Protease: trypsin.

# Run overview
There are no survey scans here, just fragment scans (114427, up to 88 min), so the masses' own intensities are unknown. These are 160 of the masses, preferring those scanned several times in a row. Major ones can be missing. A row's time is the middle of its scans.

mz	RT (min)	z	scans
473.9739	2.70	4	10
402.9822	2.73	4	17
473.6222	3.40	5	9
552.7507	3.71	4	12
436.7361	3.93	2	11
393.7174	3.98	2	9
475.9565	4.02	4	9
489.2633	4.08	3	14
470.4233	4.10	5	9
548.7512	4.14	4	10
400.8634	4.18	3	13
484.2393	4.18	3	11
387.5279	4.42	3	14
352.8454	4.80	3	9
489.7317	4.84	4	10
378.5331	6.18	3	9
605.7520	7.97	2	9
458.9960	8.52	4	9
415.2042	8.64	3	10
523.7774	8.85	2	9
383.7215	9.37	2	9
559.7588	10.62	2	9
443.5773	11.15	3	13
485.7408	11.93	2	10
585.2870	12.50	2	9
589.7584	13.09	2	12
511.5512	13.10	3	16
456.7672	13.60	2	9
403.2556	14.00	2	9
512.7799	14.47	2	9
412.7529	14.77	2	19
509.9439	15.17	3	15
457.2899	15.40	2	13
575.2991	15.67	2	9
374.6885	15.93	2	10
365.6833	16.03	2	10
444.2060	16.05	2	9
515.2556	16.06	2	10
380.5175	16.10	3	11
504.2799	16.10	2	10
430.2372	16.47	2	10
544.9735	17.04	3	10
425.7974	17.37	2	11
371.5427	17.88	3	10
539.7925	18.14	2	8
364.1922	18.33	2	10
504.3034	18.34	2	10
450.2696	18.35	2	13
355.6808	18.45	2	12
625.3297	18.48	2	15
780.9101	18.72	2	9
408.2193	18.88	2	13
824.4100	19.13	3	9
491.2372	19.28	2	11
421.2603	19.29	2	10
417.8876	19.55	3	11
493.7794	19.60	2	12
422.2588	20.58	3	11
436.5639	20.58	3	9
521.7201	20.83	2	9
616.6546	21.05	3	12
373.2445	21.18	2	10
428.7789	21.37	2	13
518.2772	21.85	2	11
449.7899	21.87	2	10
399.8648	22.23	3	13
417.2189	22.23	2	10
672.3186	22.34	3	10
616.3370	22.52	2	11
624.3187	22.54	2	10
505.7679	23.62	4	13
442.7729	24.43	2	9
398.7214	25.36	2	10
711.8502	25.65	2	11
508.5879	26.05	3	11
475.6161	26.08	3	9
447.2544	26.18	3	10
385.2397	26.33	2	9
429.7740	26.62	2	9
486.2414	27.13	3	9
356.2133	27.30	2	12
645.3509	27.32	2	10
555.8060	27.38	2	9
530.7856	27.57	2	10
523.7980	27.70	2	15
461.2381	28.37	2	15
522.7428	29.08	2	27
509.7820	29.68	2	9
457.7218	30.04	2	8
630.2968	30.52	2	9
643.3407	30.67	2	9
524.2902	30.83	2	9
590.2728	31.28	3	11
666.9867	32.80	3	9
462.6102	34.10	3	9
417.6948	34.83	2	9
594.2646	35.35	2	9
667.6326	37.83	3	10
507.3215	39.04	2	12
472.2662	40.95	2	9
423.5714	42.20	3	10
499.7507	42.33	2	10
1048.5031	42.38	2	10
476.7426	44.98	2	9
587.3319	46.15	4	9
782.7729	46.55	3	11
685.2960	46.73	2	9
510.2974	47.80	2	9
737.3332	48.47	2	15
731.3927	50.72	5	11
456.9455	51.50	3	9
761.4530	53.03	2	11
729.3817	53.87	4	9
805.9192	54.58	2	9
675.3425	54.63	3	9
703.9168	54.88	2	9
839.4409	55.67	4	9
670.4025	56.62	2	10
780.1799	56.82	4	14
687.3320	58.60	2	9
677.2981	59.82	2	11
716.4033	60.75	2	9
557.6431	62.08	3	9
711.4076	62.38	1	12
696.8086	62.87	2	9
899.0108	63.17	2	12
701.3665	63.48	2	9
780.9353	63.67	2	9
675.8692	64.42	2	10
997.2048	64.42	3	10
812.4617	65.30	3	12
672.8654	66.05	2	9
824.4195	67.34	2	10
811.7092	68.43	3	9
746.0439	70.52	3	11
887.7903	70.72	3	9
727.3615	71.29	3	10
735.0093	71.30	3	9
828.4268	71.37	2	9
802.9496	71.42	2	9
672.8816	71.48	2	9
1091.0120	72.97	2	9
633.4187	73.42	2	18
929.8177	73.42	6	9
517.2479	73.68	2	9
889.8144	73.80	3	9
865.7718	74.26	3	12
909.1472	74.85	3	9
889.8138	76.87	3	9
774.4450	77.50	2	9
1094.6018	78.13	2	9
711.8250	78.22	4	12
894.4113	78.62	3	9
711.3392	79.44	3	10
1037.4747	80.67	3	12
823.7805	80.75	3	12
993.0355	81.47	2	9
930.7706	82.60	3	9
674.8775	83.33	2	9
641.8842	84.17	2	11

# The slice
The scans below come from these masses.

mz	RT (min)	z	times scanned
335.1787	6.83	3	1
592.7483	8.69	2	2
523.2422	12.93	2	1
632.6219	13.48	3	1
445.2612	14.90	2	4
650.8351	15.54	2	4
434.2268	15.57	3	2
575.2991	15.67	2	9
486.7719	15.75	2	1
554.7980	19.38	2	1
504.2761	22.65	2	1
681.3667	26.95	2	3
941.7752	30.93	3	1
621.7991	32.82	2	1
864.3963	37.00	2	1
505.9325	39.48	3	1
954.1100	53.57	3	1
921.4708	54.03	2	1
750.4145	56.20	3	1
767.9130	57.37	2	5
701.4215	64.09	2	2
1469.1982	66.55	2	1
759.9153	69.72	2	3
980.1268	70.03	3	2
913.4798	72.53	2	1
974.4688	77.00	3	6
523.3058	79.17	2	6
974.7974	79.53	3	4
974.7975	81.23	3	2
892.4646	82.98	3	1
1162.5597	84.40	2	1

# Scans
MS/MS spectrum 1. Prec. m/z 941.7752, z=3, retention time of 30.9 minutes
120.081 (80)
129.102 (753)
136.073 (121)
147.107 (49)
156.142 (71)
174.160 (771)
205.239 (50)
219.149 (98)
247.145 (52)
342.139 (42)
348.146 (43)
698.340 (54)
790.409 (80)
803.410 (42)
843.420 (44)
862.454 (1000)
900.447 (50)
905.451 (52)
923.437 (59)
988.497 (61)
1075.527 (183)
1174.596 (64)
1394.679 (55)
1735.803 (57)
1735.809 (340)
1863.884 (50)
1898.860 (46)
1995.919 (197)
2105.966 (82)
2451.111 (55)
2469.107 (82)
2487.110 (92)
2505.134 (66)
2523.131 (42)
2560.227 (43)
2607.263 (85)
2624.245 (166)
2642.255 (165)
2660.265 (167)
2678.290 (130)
Explained peaks: {"y7": 803.41, "y9 +QG": 988.50, "y10 +S": 1075.53, "y11 +V": 1174.60, "y13 +GY": 1394.68, "y16 +PED": 1735.80, "y17 +Y": 1898.86, "y18 +P": 1995.92, "b2 +FV": 247.15, "y19-H2O": 2105.97, "a2": 219.15, "imm(F)": 120.08, "imm(Y)": 136.07}
Proposed sequence: FVTTYSQPYPEDGYVSQGGYASHIR selected as M+1
Confidence: high, 90%
Lower-ranked matches: nothing close

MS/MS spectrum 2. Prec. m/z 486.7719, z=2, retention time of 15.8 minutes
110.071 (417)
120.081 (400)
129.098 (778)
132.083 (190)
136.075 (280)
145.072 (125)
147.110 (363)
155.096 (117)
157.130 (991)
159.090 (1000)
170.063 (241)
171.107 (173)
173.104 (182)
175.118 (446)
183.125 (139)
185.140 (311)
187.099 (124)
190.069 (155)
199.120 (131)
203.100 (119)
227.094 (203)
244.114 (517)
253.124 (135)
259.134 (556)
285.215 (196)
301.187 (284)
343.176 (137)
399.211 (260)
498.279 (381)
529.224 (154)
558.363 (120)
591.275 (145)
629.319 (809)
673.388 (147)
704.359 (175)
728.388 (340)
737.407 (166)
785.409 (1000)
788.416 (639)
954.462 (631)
Explained peaks: {"y6": 558.36, "y7 +D": 673.39, "y8 +D": 788.42}
Proposed sequence: AIDDGVAAIK
Confidence: high, 90%
Lower-ranked matches: nothing close

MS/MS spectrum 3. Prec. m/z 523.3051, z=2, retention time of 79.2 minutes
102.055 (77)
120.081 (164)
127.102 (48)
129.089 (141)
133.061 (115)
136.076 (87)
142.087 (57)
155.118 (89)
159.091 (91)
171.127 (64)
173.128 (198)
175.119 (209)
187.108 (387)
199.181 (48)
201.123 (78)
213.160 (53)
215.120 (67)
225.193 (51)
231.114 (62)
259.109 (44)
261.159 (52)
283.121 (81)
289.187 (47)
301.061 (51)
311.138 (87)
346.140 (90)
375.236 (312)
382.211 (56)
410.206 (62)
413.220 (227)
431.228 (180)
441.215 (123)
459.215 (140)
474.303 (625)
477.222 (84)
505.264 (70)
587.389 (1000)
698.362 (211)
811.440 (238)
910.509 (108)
Explained peaks: {"y1 +R": 175.12, "y3 +SL": 375.24, "y4 +V": 474.30, "y5 +I": 587.39, "b2 +[Gln->pyro-Glu]-QF": 259.11, "b3 +S": 346.14, "b4-H2O": 441.22, "a2": 231.11, "int(SI-CO)": 173.13, "int(VS)": 187.11, "int(SI)": 201.12, "int(IV)": 213.16, "imm(F)": 120.08}
Proposed sequence: [Gln->pyro-Glu]-QFSIIVSLR
Confidence: very high, 99%
Lower-ranked matches: nothing close

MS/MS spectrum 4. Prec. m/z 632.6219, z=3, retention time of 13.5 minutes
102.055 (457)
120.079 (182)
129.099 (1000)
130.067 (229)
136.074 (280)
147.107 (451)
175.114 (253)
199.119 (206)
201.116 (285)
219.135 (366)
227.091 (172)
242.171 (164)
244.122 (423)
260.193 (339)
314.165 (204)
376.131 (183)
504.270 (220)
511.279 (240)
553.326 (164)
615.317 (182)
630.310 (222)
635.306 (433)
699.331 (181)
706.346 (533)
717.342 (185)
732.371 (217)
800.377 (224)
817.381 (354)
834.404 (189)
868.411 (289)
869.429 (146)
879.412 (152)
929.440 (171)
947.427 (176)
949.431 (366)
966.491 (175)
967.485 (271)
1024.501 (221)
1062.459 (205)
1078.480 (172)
Explained peaks: {"y4": 504.27, "y5 +M": 635.31, "y6 +A": 706.35, "y7 +Q": 834.40, "y8 +D": 949.43, "y9 +E": 1078.48, "b6": 630.31, "b7 +S": 717.34, "b9 +TE": 947.43, "b10 +D": 1062.46, "y4-NH3²⁺": 244.12, "y7-NH3": 817.38, "b7-H2O": 699.33, "b8-H2O": 800.38, "imm(E)": 102.06}
Proposed sequence: KDIGSESTEDQAMEDIK
Confidence: very high, 99%
Lower-ranked matches: nothing close

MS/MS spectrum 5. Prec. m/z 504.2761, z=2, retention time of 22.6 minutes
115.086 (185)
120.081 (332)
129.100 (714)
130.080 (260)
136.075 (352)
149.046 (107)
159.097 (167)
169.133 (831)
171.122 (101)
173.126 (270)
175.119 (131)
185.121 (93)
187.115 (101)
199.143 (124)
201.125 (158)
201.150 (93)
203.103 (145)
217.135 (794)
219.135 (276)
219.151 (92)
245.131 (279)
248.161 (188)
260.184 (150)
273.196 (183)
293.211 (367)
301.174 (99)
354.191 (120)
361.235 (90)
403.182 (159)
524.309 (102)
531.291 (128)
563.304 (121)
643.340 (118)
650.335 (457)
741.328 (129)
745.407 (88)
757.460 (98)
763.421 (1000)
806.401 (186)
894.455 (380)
Explained peaks: {"y2 +TK": 248.16, "y5 +SDI": 563.30, "y6 +S": 650.34, "y7 +L": 763.42, "y8 +M": 894.46, "b2 +LM": 245.13, "y7-H2O": 745.41, "a2": 217.14, "int(LSSD)": 403.18}
Proposed sequence: LMLSSDITK
Confidence: very high, 99%
Lower-ranked matches: nothing close

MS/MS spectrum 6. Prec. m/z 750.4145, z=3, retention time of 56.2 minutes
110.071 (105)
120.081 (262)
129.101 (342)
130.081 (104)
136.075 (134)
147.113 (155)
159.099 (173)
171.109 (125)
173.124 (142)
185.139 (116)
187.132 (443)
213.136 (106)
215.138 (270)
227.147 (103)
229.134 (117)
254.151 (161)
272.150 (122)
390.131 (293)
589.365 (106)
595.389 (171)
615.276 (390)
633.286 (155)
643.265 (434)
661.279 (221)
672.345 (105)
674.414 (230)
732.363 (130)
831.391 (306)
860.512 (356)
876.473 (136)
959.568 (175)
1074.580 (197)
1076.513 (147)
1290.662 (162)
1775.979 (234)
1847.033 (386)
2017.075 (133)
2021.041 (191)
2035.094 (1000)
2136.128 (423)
Explained peaks: {"y1 +K": 147.11, "y6": 674.41, "y8 +SV": 860.51, "y9 +V": 959.57, "y16": 1775.98, "y17 +A": 1847.03, "y19 +GM": 2035.09, "y20 +T": 2136.13, "b2 +LT": 215.14, "b8": 876.47, "b10 +PT": 1074.58, "b12 +TD": 1290.66, "y1-H2O": 129.10, "y19-H2O": 2017.08, "b3-H2O": 254.15, "imm(F)": 120.08}
Proposed sequence: LTGMAFRVPTTDVSVVDLTVK
Confidence: very high, 99%
Lower-ranked matches: nothing close

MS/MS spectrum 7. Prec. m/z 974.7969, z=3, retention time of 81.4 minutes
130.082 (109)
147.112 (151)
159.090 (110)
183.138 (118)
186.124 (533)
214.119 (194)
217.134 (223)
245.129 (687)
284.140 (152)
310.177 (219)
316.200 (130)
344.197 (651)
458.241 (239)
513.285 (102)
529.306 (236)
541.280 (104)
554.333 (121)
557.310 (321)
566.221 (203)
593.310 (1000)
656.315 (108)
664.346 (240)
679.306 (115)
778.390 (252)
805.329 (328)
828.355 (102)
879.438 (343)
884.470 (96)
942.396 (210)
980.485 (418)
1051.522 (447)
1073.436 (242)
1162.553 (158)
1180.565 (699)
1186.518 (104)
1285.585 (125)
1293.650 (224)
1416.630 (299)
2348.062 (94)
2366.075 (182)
Explained peaks: {"y1 +K": 147.11, "y2 +Y": 310.18, "y4 +PW": 593.31, "y5 +A": 664.35, "y6 +N": 778.39, "y7 +T": 879.44, "y8 +T": 980.49, "y9 +A": 1051.52, "y10 +E": 1180.57, "y11 +I": 1293.65, "y21": 2366.08, "b2 +NV": 214.12, "b4 +PF": 458.24, "b5 +V": 557.31, "y10-H2O": 1162.55, "y21-H2O": 2348.06, "a2": 186.12, "int(PF-CO)": 217.13, "int(PF)": 245.13, "int(PW)": 284.14, "int(VPF)": 344.20, "int(PISGW)": 541.28, "int(PFVPI)": 554.33, "imm(W)": 159.09}
Proposed sequence: NVPFVPISGWN[Deamidated]GDNMIEATTNAPWYK
Confidence: moderate, 75%
Lower-ranked matches: NVPFVPISGWNGDN[Deamidated]MIEATTNAPWYK - very low, 15%
These differ only in where the modification sits.

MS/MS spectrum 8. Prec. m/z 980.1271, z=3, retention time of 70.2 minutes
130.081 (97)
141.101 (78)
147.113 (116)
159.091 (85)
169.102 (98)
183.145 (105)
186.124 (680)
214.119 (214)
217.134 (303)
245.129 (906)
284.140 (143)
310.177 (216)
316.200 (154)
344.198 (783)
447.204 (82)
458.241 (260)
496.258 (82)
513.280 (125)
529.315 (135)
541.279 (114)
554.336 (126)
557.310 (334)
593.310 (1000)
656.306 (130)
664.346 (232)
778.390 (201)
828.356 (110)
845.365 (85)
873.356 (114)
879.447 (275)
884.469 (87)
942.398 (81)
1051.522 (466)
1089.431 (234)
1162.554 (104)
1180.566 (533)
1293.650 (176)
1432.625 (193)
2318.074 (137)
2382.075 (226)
Explained peaks: {"y1 +K": 147.11, "y2 +Y": 310.18, "y3 +W": 496.26, "y4 +P": 593.31, "y5 +A": 664.35, "y6 +N": 778.39, "y9 +ATT": 1051.52, "y10 +E": 1180.57, "y11 +I": 1293.65, "y21": 2382.08, "b2 +NV": 214.12, "b4 +PF": 458.24, "b5 +V": 557.31, "y10-H2O": 1162.55, "y21-CH4SO": 2318.07, "a2": 186.12, "a5": 529.32, "int(PF-CO)": 217.13, "int(PF)": 245.13, "int(PW)": 284.14, "int(VPF)": 344.20, "int(PWY)": 447.20, "int(PISGW)": 541.28, "int(PFVPI)": 554.34, "int(PISGWN[Deamidated])": 656.31, "imm(W)": 159.09}
Proposed sequence: NVPFVPISGWN[Deamidated]GDNM[Oxidation]IEATTNAPWYK
Confidence: low, 50%
Lower-ranked matches: NVPFVP[Oxidation]ISGWN[Deamidated]GDNMIEATTNAPWYK - very low, 20%; NVPFVPISGW[Oxidation]N[Deamidated]GDNMIEATTNAPWYK - very low, 10%; NVPFVPISGWNGDN[Deamidated]M[Oxidation]IEATTNAPWYK - very low, 10%
These differ only in where the modification sits.

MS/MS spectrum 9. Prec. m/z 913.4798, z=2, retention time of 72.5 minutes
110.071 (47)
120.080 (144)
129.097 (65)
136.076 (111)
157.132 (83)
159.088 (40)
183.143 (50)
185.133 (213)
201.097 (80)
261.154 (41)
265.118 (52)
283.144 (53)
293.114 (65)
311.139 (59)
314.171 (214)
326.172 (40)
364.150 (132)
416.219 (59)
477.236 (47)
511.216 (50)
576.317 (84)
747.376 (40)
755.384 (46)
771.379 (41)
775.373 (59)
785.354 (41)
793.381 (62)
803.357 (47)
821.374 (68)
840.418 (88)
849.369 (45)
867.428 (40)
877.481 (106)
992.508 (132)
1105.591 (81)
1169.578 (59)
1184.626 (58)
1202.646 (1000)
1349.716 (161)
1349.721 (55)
Explained peaks: {"y5": 576.32, "y8 +STI": 877.48, "y9 +D": 992.51, "y10 +L": 1105.59, "y11 +P": 1202.65, "y12 +F": 1349.72, "b3 +IAE": 314.17, "b4 +Y": 477.24, "y11-H2O": 1184.63, "a2": 157.13, "int(EY-CO)": 265.12, "int(YF-CO)": 283.14, "int(EY)": 293.11, "int(YF)": 311.14, "int(PLD)": 326.17, "int(AEY)": 364.15, "int(AEYF)": 511.22, "imm(F)": 120.08, "imm(Y)": 136.08}
Proposed sequence: IAEYFPLDSTIQGMLK
Confidence: high, 90%
Lower-ranked matches: nothing close

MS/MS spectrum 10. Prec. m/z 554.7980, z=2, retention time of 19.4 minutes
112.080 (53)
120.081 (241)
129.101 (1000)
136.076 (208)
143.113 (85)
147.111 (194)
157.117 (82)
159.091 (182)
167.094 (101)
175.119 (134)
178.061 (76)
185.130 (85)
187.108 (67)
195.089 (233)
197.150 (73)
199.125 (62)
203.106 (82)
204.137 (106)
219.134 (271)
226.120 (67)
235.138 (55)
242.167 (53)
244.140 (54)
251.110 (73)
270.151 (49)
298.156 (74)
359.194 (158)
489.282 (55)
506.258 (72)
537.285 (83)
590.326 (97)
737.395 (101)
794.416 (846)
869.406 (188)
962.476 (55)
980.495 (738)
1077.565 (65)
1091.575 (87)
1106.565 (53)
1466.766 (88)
Explained peaks: {"y1 +R": 175.12, "y4 +SLN": 489.28, "y5 +T": 590.33, "y6 +F": 737.40, "y7 +G": 794.42, "y8 +W": 980.50, "y8-H2O": 962.48, "b2-NH3": 298.16, "imm(F)": 120.08, "imm(W)": 159.09}
Proposed sequence: KWGFTSLNR
Confidence: very high, 99%
Lower-ranked matches: nothing close

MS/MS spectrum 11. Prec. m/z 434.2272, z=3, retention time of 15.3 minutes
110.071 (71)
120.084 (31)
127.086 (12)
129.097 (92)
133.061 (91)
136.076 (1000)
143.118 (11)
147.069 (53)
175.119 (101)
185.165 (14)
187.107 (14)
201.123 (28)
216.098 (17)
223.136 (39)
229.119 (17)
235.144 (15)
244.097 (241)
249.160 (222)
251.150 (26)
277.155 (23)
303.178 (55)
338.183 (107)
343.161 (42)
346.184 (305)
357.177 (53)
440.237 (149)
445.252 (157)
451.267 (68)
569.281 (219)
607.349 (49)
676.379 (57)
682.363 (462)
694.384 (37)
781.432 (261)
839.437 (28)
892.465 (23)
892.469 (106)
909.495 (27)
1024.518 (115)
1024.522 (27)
Explained peaks: {"y1 +R": 175.12, "y2 +Q": 303.18, "y3 +H": 440.24, "y4 +E": 569.28, "y5 +L": 682.36, "y6 +V": 781.43, "y7 +Q": 909.50, "y8 +D": 1024.52, "b2 +YL": 277.16, "y7-NH3": 892.47, "a2": 249.16, "int(LD-CO)": 201.12, "int(LD)": 229.12, "int(DQV)": 343.16, "int(LDQ)": 357.18, "imm(H)": 110.07, "imm(Y)": 136.08}
Proposed sequence: YLDQVLEHQR
Confidence: very high, 99%
Lower-ranked matches: nothing close

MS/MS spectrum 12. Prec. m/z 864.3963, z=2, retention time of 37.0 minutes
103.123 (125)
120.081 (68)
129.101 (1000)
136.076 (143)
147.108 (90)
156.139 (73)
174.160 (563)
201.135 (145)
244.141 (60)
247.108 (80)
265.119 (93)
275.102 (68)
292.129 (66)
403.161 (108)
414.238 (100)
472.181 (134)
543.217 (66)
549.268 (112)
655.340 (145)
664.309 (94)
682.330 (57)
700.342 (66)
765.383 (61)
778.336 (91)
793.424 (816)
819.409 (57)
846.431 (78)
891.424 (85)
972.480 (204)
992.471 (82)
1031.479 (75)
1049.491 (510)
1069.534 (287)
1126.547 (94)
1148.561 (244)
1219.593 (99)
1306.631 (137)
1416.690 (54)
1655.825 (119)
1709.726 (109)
Explained peaks: {"y4": 549.27, "y6 +ND": 778.34, "y7 +L": 891.42, "y8 +T": 992.47, "y9 +G": 1049.49, "y10 +V": 1148.56, "y11 +A": 1219.59, "y12 +S": 1306.63, "y1-H2O": 129.10, "y9-H2O": 1031.48, "y13-H2O": 1416.69, "b2-H2O": 275.10, "b3-H2O": 403.16, "a2": 265.12, "imm(Y)": 136.08}
Proposed sequence: EYQSAVGTLNDWTDK selected as M+1
Confidence: very high, 99%
Lower-ranked matches: nothing close

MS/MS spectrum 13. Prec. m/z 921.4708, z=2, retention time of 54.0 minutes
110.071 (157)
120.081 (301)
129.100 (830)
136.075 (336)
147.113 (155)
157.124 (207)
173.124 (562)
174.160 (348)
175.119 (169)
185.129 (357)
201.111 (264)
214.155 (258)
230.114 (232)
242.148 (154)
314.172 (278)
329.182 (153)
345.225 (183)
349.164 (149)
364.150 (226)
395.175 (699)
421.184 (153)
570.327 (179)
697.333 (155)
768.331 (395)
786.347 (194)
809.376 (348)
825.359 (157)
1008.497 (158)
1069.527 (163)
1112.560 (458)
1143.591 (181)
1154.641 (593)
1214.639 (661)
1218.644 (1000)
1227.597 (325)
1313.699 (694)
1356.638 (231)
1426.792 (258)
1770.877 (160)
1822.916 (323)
Compared with scan 9, the neutral mass is about 15.98 Da heavier. Recurring here: that scan's b3. Moved by the same mass: that scan's y9 to 1008.50, y11 to 1218.64.
Explained peaks: {"y1 +K": 147.11, "y9": 1008.50, "y11 +PL": 1218.64, "b2 +IA": 185.13, "b3 +E": 314.17, "y11-CH4SO": 1154.64, "int(AEY)": 364.15, "imm(F)": 120.08, "imm(Y)": 136.08}
Proposed sequence: IAEYFPLDSTIQGM[Oxidation]LK
Confidence: high, 90%
Lower-ranked matches: nothing close

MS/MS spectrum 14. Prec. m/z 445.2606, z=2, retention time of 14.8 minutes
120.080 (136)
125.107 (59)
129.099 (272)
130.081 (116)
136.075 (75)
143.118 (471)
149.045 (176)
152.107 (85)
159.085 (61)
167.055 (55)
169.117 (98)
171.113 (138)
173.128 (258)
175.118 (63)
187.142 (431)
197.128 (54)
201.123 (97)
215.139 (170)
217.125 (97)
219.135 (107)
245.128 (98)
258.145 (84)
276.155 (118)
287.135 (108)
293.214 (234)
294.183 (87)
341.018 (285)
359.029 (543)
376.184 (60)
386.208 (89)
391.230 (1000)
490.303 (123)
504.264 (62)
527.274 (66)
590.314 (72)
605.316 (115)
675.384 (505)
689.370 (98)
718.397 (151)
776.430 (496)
Explained peaks: {"y2 +FK": 294.18, "y3 +P": 391.23, "y4 +V": 490.30, "y6 +GQ": 675.38, "y7 +T": 776.43, "b2 +LT": 215.14, "b2-H2O": 197.13, "a2": 187.14, "int(PF)": 245.13, "int(TGQ)": 287.14, "imm(F)": 120.08}
Proposed sequence: LTGQVPFK
Confidence: very high, 98%
Lower-ranked matches: nothing close

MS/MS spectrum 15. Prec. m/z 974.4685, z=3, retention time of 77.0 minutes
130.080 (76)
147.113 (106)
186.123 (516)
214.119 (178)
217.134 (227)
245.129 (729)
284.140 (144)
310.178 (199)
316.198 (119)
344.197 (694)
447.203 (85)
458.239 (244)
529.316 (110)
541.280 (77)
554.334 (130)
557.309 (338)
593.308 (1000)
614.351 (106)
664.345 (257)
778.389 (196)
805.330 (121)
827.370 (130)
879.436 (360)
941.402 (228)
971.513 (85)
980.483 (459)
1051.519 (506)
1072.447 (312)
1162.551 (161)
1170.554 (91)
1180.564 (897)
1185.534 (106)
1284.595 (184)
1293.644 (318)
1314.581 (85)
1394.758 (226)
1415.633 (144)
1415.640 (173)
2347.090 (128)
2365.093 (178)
Explained peaks: {"y1 +K": 147.11, "y2 +Y": 310.18, "y4 +PW": 593.31, "y5 +A": 664.35, "y6 +N": 778.39, "y7 +T": 879.44, "y8 +T": 980.48, "y9 +A": 1051.52, "y10 +E": 1180.56, "y11 +I": 1293.64, "y21": 2365.09, "b2 +NV": 214.12, "b4 +PF": 458.24, "b5 +V": 557.31, "y10-H2O": 1162.55, "y21-H2O": 2347.09, "a2": 186.12, "a5": 529.32, "int(PF-CO)": 217.13, "int(PF)": 245.13, "int(PW)": 284.14, "int(VPF)": 344.20, "int(PWY)": 447.20, "int(PISGW)": 541.28, "int(PFVPI)": 554.33}
Proposed sequence: NVPFVPISGWNGDNMIEATTNAPWYK
Confidence: very high, 99%
Lower-ranked matches: nothing close

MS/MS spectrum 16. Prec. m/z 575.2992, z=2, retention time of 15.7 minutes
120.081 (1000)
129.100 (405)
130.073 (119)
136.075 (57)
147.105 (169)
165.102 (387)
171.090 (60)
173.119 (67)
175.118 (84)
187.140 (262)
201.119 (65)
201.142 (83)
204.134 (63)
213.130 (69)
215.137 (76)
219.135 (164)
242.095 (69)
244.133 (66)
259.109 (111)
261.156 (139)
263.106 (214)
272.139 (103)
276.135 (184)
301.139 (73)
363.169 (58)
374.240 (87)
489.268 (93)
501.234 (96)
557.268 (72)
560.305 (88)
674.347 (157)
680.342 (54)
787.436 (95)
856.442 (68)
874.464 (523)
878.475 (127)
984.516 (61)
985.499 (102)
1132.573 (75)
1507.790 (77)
Explained peaks: {"y2 +NK": 261.16, "y3 +I": 374.24, "y4 +D": 489.27, "y5 +A": 560.31, "y6 +N": 674.35, "y7 +L": 787.44, "y8 +S": 874.46, "b2 +FQ": 276.14, "b3 +S": 363.17, "y2-NH3": 244.13, "y5-NH3²⁺": 272.14, "y9-H2O": 984.52, "y9-NH3": 985.50, "b2-NH3": 259.11, "imm(F)": 120.08}
Proposed sequence: FQSLNADINK
Confidence: very high, 99%
Lower-ranked matches: nothing close

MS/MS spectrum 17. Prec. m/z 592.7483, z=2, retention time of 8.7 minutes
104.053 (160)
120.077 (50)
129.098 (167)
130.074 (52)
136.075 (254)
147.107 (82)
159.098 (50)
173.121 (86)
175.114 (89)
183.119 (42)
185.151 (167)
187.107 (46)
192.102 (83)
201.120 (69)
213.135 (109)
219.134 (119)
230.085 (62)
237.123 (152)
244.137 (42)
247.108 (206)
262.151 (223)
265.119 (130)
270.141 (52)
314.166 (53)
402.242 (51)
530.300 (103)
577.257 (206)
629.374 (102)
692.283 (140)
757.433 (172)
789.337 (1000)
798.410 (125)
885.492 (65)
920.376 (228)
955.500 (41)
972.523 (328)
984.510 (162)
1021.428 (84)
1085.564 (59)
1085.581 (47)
Explained peaks: {"y2 +SR": 262.15, "y5 +AED": 577.26, "y6 +D": 692.28, "y7 +P": 789.34, "y8 +M": 920.38, "y9 +T": 1021.43, "b2 +YT": 265.12, "b2-H2O": 247.11, "a2": 237.12, "imm(M)": 104.05, "imm(Y)": 136.08}
Proposed sequence: YTMPDAEDSR
Confidence: very high, 99%
Lower-ranked matches: nothing close

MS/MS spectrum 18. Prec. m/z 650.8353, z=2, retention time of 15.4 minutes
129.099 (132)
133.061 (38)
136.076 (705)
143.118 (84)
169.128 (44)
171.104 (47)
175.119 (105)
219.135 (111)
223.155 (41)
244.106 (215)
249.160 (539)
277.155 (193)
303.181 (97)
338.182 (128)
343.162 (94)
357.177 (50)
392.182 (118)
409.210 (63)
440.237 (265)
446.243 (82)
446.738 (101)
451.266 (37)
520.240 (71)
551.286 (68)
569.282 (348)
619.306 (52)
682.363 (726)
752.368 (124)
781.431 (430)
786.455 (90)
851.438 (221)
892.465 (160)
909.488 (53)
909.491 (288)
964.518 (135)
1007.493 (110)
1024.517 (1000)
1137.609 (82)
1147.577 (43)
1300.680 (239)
Same neutral mass as scan 11, in a different charge state and at about the same time. Recurring here: scan 11's y1, y2, y3, y4, y5, y6, y7 and y8.
Explained peaks: {"y1 +R": 175.12, "y2 +Q": 303.18, "y3 +H": 440.24, "y4 +E": 569.28, "y5 +L": 682.36, "y6 +V": 781.43, "y7 +Q": 909.49, "y8 +D": 1024.52, "y9 +L": 1137.61, "b2 +YL": 277.16, "b3 +D": 392.18, "b4 +Q": 520.24, "b5 +V": 619.31, "y7-NH3": 892.47, "y7-H2O²⁺": 446.24, "y7-NH3²⁺": 446.74, "y8-NH3": 1007.49, "a2": 249.16, "int(DQV)": 343.16, "int(LDQ)": 357.18, "imm(Y)": 136.08}
Proposed sequence: YLDQVLEHQR
Confidence: very high, 99%
Lower-ranked matches: nothing close

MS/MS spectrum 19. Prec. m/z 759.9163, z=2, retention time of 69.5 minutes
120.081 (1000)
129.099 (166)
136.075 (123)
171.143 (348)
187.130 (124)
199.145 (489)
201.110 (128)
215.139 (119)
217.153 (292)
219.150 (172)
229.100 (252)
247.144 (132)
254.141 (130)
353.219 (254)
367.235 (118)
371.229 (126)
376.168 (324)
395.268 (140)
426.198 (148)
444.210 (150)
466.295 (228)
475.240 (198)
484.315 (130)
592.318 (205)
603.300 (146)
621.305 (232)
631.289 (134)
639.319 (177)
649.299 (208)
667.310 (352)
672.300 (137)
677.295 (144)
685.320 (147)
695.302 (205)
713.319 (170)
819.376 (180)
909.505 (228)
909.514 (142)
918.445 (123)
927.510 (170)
Explained peaks: {"y2 +VV": 217.15, "y5 +PMF": 592.32, "b2 +VV": 199.15, "b5 +ITA": 484.32, "b10": 927.51, "b4-H2O": 395.27, "b5-H2O": 466.30, "b10-H2O": 909.51, "int(PMF)": 376.17, "int(PSSTA)": 444.21, "int(PMFV)": 475.24, "imm(F)": 120.08}
Proposed sequence: VVITAPSSTAPMFVV
Confidence: moderate, 80%
Lower-ranked matches: nothing close

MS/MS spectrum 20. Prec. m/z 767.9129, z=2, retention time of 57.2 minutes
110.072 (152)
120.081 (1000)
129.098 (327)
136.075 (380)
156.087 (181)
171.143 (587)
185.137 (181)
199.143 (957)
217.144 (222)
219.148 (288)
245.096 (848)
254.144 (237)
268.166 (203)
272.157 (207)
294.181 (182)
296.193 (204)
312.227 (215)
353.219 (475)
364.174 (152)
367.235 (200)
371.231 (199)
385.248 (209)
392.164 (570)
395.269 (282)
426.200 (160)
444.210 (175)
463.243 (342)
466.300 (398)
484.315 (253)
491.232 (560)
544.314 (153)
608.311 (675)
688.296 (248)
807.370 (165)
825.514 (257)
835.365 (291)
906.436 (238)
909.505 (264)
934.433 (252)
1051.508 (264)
Explained peaks: {"y5": 608.31, "y10": 1051.51, "b2 +VV": 199.14, "b3 +I": 312.23, "b5 +TA": 484.32, "y5-CH4SO": 544.31, "b4-H2O": 395.27, "b5-H2O": 466.30, "b10-H2O": 909.51, "int(PM[Oxidation]F)": 392.16, "int(PSSTA)": 444.21, "int(PM[Oxidation]FV)": 491.23, "imm(F)": 120.08}
Proposed sequence: VVITAPSSTAPM[Oxidation]FVV
Confidence: moderate, 75%
Lower-ranked matches: VVITAPSSTAP[Oxidation]MFVV - very low, 10%
These differ only in where the modification sits.

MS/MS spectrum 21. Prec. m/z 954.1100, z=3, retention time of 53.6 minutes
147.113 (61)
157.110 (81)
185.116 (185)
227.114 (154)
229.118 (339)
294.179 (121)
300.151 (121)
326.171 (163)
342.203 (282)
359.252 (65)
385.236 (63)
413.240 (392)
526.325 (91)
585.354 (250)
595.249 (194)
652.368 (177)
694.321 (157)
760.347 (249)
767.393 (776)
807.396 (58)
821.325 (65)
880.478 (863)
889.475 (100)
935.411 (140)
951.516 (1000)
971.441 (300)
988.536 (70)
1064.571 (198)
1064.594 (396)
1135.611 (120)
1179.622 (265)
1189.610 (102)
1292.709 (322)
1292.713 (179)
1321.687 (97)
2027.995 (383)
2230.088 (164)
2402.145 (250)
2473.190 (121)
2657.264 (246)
Explained peaks: {"y9": 889.48, "y10 +V": 988.54, "y11 +F": 1135.61, "y12 +W": 1321.69, "y19": 2028.00, "y21 +TT": 2230.09, "y23 +GD": 2402.15, "y24 +A": 2473.19, "y26 +PS": 2657.26, "y1-H2O": 157.11}
Proposed sequence: SDPSAGDTTPDNAATHWFVSSDAIAGLR selected as M+1
Confidence: high, 90%
Lower-ranked matches: nothing close

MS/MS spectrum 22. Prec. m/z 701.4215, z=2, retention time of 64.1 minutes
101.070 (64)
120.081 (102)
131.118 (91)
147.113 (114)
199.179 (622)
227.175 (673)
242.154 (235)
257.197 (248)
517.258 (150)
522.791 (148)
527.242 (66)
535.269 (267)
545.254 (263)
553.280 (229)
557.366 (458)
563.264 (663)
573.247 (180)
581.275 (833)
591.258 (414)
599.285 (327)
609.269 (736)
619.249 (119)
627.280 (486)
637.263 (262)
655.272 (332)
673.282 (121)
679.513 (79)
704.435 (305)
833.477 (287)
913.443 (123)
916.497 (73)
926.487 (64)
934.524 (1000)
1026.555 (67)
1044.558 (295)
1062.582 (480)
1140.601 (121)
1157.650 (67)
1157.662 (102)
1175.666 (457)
Explained peaks: {"y1 +K": 147.11, "y5": 557.37, "y6 +F": 704.44, "y7 +E": 833.48, "y8 +T": 934.52, "y9 +Q": 1062.58, "y10 +L": 1175.67, "b2 +LL": 227.18, "y9-H2O²⁺": 522.79, "y10-H2O": 1157.66, "a2": 199.18, "imm(Q)": 101.07, "imm(F)": 120.08}
Proposed sequence: LLLQTEFPSLLK
Confidence: very high, 99%
Lower-ranked matches: nothing close

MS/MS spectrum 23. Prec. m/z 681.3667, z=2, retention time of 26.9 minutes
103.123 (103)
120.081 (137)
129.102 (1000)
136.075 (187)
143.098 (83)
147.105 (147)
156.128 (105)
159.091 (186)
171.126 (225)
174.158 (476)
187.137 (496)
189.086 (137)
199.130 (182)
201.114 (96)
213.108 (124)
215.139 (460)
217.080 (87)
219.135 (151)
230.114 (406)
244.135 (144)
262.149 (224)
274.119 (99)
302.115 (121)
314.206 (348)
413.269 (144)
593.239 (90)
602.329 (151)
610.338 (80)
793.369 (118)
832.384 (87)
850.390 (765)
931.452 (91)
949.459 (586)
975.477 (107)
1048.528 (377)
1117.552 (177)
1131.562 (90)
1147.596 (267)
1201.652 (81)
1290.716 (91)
Explained peaks: {"y2 +SR": 262.15, "y7": 793.37, "y8 +G": 850.39, "y9 +V": 949.46, "y10 +V": 1048.53, "y11 +V": 1147.60, "b2 +TI": 215.14, "b3 +V": 314.21, "y8-H2O": 832.38, "y9-H2O": 931.45}
Proposed sequence: TIVVVGTVTDDSR
Confidence: very high, 99%
Lower-ranked matches: nothing close

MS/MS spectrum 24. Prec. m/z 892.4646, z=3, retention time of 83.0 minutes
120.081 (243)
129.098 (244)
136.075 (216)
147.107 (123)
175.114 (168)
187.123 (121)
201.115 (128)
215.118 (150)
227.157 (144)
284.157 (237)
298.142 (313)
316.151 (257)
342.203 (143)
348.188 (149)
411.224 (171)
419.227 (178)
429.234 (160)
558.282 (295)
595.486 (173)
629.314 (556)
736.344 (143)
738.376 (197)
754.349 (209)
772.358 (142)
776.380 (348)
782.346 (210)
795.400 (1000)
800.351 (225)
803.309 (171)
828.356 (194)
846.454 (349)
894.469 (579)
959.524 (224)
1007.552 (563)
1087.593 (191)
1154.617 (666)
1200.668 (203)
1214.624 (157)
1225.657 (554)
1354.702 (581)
Explained peaks: {"y3 +SNK": 348.19, "y4 +A": 419.23, "y7 +WQI": 846.45, "y8 +L": 959.52, "y9 +Q": 1087.59, "y10 +L": 1200.67, "y4-H2O²⁺": 201.12, "b3-H2O": 284.16}
Proposed sequence: TSLISAVGQENEM[Oxidation]VLQLWQIASNK
Confidence: high, 90%
Lower-ranked matches: nothing close

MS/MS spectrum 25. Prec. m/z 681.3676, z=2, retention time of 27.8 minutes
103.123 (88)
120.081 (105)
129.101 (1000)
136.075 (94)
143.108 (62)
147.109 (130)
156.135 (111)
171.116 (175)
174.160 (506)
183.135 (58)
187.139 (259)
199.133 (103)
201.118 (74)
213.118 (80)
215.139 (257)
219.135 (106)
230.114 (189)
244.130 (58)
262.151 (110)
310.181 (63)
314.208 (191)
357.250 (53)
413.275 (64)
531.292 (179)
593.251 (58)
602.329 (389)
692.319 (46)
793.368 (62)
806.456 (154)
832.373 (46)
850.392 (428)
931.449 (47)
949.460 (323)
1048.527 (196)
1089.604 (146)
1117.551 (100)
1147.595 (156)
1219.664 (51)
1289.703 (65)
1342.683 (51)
Same precursor as scan 23. Shared peaks include scan 23's b2, b3, y2, y7, y8, y9, y10 and y11.
Explained peaks: {"y2 +SR": 262.15, "y5 +TDD": 593.25, "y6 +V": 692.32, "y7 +T": 793.37, "y8 +G": 850.39, "y9 +V": 949.46, "y10 +V": 1048.53, "y11 +V": 1147.60, "b2 +TI": 215.14, "b3 +V": 314.21, "b4 +V": 413.28, "y8-H2O": 832.37, "y9-H2O": 931.45}
Proposed sequence: TIVVVGTVTDDSR
Confidence: very high, 99%
Lower-ranked matches: nothing close

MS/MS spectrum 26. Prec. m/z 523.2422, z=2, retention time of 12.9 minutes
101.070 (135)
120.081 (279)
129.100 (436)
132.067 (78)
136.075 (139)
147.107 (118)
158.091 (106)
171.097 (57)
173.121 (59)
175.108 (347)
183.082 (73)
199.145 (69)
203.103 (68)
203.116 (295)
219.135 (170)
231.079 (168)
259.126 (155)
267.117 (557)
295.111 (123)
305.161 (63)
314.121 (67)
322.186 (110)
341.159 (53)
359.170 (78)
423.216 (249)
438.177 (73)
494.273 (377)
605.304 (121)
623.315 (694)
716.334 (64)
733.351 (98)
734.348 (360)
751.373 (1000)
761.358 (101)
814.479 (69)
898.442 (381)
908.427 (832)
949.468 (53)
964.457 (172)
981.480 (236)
Explained peaks: {"y2 +FR": 322.19, "y4 +AT": 494.27, "y5 +E": 623.32, "y6 +Q": 751.37, "y7 +F": 898.44, "b2 +M[Oxidation]F": 295.11, "y1-NH3": 158.09, "y2-NH3": 305.16, "y5-H2O": 605.30, "y6-NH3": 734.35, "b3-CH4SO": 359.17, "a2": 267.12, "imm(Q)": 101.07, "imm(F)": 120.08}
Proposed sequence: M[Oxidation]FQEATFR
Confidence: very high, 99%
Lower-ranked matches: nothing close

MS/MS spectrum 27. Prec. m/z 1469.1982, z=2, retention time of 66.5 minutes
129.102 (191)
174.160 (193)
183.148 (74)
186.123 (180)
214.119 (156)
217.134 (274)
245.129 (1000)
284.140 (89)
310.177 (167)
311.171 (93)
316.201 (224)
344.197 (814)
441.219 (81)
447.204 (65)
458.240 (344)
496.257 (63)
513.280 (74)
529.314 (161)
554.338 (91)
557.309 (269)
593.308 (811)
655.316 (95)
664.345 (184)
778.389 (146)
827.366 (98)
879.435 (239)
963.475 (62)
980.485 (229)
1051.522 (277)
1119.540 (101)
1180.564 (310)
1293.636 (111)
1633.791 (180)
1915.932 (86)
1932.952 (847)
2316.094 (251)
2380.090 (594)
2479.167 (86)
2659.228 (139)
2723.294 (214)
Relative to scan 15, the neutral mass is about 16.00 Da heavier. The peaks in common include that scan's y2, y4, y5, y6, y7, y8, y9 and y10.
Explained peaks: {"y2 +YK": 310.18, "y3 +W": 496.26, "y4 +P": 593.31, "y5 +A": 664.35, "y6 +N": 778.39, "y7 +T": 879.44, "y8 +T": 980.49, "y9 +A": 1051.52, "y10 +E": 1180.56, "b2 +NV": 214.12, "b3 +P": 311.17, "b4 +F": 458.24, "b5 +V": 557.31, "y1-H2O": 129.10, "a2": 186.12, "a5": 529.31, "int(VPF)": 344.20, "int(PWY)": 447.20, "int(PFVPI)": 554.34, "int(PISGWN)": 655.32}
Proposed sequence: NVPFVPISGWNGDNM[Oxidation]IEATTNAPWYK
Confidence: very high, 99%
Lower-ranked matches: nothing close

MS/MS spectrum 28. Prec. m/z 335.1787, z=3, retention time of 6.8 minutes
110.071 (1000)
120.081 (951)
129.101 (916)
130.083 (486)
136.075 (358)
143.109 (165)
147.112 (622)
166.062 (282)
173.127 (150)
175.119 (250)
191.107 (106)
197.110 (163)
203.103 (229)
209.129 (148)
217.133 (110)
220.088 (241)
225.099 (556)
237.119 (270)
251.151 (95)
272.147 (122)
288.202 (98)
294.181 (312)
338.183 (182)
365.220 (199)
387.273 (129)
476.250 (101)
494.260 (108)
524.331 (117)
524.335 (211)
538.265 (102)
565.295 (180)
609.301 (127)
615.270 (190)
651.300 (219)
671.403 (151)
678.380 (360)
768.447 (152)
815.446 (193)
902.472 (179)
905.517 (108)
Explained peaks: {"y1 +K": 147.11, "y2 +F": 294.18, "y3 +A": 365.22, "y4 +E": 494.26, "y5 +A": 565.30, "y6 +L": 678.38, "y7 +H": 815.45, "y8 +S": 902.47, "y1-H2O": 129.10, "y4-H2O": 476.25, "int(SHL)": 338.18, "imm(H)": 110.07, "imm(F)": 120.08}
Proposed sequence: TSHLAEAFK
Confidence: very high, 99%
Lower-ranked matches: nothing close

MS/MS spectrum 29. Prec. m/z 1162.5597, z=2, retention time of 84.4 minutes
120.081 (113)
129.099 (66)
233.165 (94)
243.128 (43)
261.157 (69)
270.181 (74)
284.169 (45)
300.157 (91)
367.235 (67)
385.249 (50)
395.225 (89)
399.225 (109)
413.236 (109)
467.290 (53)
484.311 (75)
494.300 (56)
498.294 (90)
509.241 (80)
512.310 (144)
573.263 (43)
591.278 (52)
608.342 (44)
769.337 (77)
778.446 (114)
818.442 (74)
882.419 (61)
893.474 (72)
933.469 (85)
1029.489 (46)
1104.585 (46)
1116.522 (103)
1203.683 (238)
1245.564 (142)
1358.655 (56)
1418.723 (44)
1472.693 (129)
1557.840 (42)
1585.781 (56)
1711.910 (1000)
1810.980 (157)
Explained peaks: {"y6": 769.34, "y7 +L": 882.42, "y8 +F": 1029.49, "y9 +S": 1116.52, "y10 +E": 1245.56, "y11 +I": 1358.66, "y12 +N": 1472.69, "y13 +I": 1585.78, "b2 +FL": 261.16, "b5 +ENS": 591.28, "b5-H2O": 573.26, "a2": 233.17, "imm(F)": 120.08}
Proposed sequence: FLENSFINIESFLNEEYSK selected as M+1
Confidence: very high, 99%
Lower-ranked matches: nothing close

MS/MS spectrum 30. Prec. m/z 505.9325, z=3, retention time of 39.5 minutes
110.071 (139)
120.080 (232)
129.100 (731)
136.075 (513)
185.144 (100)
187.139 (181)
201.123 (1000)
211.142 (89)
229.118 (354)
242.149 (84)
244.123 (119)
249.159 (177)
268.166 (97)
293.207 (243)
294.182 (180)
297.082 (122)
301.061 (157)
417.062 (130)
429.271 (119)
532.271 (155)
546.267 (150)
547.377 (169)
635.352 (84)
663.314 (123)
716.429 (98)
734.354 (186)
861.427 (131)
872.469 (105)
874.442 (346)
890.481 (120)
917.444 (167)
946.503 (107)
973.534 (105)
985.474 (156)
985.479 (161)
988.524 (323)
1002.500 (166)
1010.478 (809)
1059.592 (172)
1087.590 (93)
Explained peaks: {"y2 +FK": 294.18, "y4 +HD": 546.27, "y7 +SQI": 874.44, "y8 +Q": 1002.50, "b2 +DL": 229.12, "y8-NH3": 985.47, "a2": 201.12, "imm(H)": 110.07, "imm(F)": 120.08}
Proposed sequence: DLATLQSQIHDFK
Confidence: high, 90%
Lower-ranked matches: nothing close

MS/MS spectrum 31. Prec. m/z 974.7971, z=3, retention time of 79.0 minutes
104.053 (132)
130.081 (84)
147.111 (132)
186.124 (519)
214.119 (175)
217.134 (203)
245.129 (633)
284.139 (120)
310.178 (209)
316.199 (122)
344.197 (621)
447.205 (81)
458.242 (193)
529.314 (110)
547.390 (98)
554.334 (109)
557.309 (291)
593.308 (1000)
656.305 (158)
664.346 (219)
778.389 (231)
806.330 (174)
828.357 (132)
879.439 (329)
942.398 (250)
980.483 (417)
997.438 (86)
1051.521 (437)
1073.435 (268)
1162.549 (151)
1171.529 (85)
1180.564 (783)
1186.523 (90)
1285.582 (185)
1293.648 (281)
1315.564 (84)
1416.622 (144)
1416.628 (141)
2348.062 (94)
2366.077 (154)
Relative to scan 15, this peptide measures about 0.99 Da heavier. Recurring here: scan 15's y4, y5, y6, y7, y8, y9, y10 and y11. Shifted by that mass: scan 15's y21 to 2366.08.
Explained peaks: {"y1 +K": 147.11, "y2 +Y": 310.18, "y4 +PW": 593.31, "y5 +A": 664.35, "y6 +N": 778.39, "y7 +T": 879.44, "y8 +T": 980.48, "y9 +A": 1051.52, "y10 +E": 1180.56, "y11 +I": 1293.65, "y21": 2366.08, "b2 +NV": 214.12, "b4 +PF": 458.24, "b5 +V": 557.31, "y10-H2O": 1162.55, "y17-H2O²⁺": 997.44, "y21-H2O": 2348.06, "a2": 186.12, "a5": 529.31, "int(PF-CO)": 217.13, "int(PF)": 245.13, "int(PW)": 284.14, "int(VPF)": 344.20, "int(PWY)": 447.21, "int(PFVPI)": 554.33, "int(PISGWN[Deamidated])": 656.31, "imm(M)": 104.05}
Proposed sequence: NVPFVPISGWN[Deamidated]GDNMIEATTNAPWYK
Confidence: moderate, 75%
Lower-ranked matches: NVPFVPISGWNGDN[Deamidated]MIEATTNAPWYK - very low, 15%
These differ only in where the modification sits.

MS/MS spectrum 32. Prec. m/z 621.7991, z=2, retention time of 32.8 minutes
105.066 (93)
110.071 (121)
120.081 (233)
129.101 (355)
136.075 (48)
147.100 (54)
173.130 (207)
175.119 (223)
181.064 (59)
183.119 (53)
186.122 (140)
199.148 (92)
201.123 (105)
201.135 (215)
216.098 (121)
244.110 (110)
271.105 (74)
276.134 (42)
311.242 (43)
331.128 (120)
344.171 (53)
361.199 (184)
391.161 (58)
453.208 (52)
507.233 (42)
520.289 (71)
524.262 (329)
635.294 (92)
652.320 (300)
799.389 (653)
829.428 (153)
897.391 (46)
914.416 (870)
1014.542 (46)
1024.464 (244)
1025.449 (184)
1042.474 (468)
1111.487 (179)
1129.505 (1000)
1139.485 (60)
Explained peaks: {"y1 +R": 175.12, "y2 +W": 361.20, "y3 +Y": 524.26, "y4 +Q": 652.32, "y5 +F": 799.39, "y6 +D": 914.42, "y7 +Q": 1042.47, "y8 +S": 1129.51, "b2 +IS": 201.12, "y2-NH3": 344.17, "y3-NH3": 507.23, "y4-NH3": 635.29, "y6-NH3": 897.39, "y7-H2O": 1024.46, "y7-NH3": 1025.45, "y8-H2O": 1111.49, "a2": 173.13, "int(SQ)": 216.10, "int(FQ)": 276.13, "int(QDF)": 391.16, "imm(F)": 120.08, "imm(Y)": 136.08}
Proposed sequence: ISQDFQYWR
Confidence: very high, 99%
Lower-ranked matches: nothing close

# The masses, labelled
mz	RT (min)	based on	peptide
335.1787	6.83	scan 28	TSHLAEAFK
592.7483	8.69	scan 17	YTMPDAEDSR
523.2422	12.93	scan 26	M[Oxidation]FQEATFR
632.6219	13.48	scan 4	KDIGSESTEDQAMEDIK
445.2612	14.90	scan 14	LTGQVPFK
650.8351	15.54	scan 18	YLDQVLEHQR
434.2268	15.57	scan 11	YLDQVLEHQR
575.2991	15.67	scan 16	FQSLNADINK
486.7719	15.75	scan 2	AIDDGVAAIK
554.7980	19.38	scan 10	KWGFTSLNR
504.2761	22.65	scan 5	LMLSSDITK
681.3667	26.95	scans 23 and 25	TIVVVGTVTDDSR
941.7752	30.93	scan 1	FVTTYSQPYPEDGYVSQGGYASHIR selected as M+1
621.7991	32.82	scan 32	ISQDFQYWR
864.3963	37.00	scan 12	EYQSAVGTLNDWTDK selected as M+1
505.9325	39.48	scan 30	DLATLQSQIHDFK
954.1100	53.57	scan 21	SDPSAGDTTPDNAATHWFVSSDAIAGLR selected as M+1
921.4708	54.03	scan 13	IAEYFPLDSTIQGM[Oxidation]LK
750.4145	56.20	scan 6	LTGMAFRVPTTDVSVVDLTVK
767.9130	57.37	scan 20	VVITAPSSTAPM[Oxidation]FVV (site uncertain)
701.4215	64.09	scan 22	LLLQTEFPSLLK
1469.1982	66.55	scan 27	NVPFVPISGWNGDNM[Oxidation]IEATTNAPWYK
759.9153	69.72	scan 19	VVITAPSSTAPMFVV (uncertain)
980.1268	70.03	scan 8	NVPFVPISGWN[Deamidated]GDNM[Oxidation]IEATTNAPWYK (site uncertain)
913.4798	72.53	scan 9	IAEYFPLDSTIQGMLK
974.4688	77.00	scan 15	NVPFVPISGWNGDNMIEATTNAPWYK
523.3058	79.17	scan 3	[Gln->pyro-Glu]-QFSIIVSLR
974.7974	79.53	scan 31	NVPFVPISGWN[Deamidated]GDNMIEATTNAPWYK (site uncertain)
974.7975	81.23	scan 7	NVPFVPISGWN[Deamidated]GDNMIEATTNAPWYK (site uncertain)
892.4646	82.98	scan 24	TSLISAVGQENEM[Oxidation]VLQLWQIASNK
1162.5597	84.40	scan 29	FLENSFINIESFLNEEYSK selected as M+1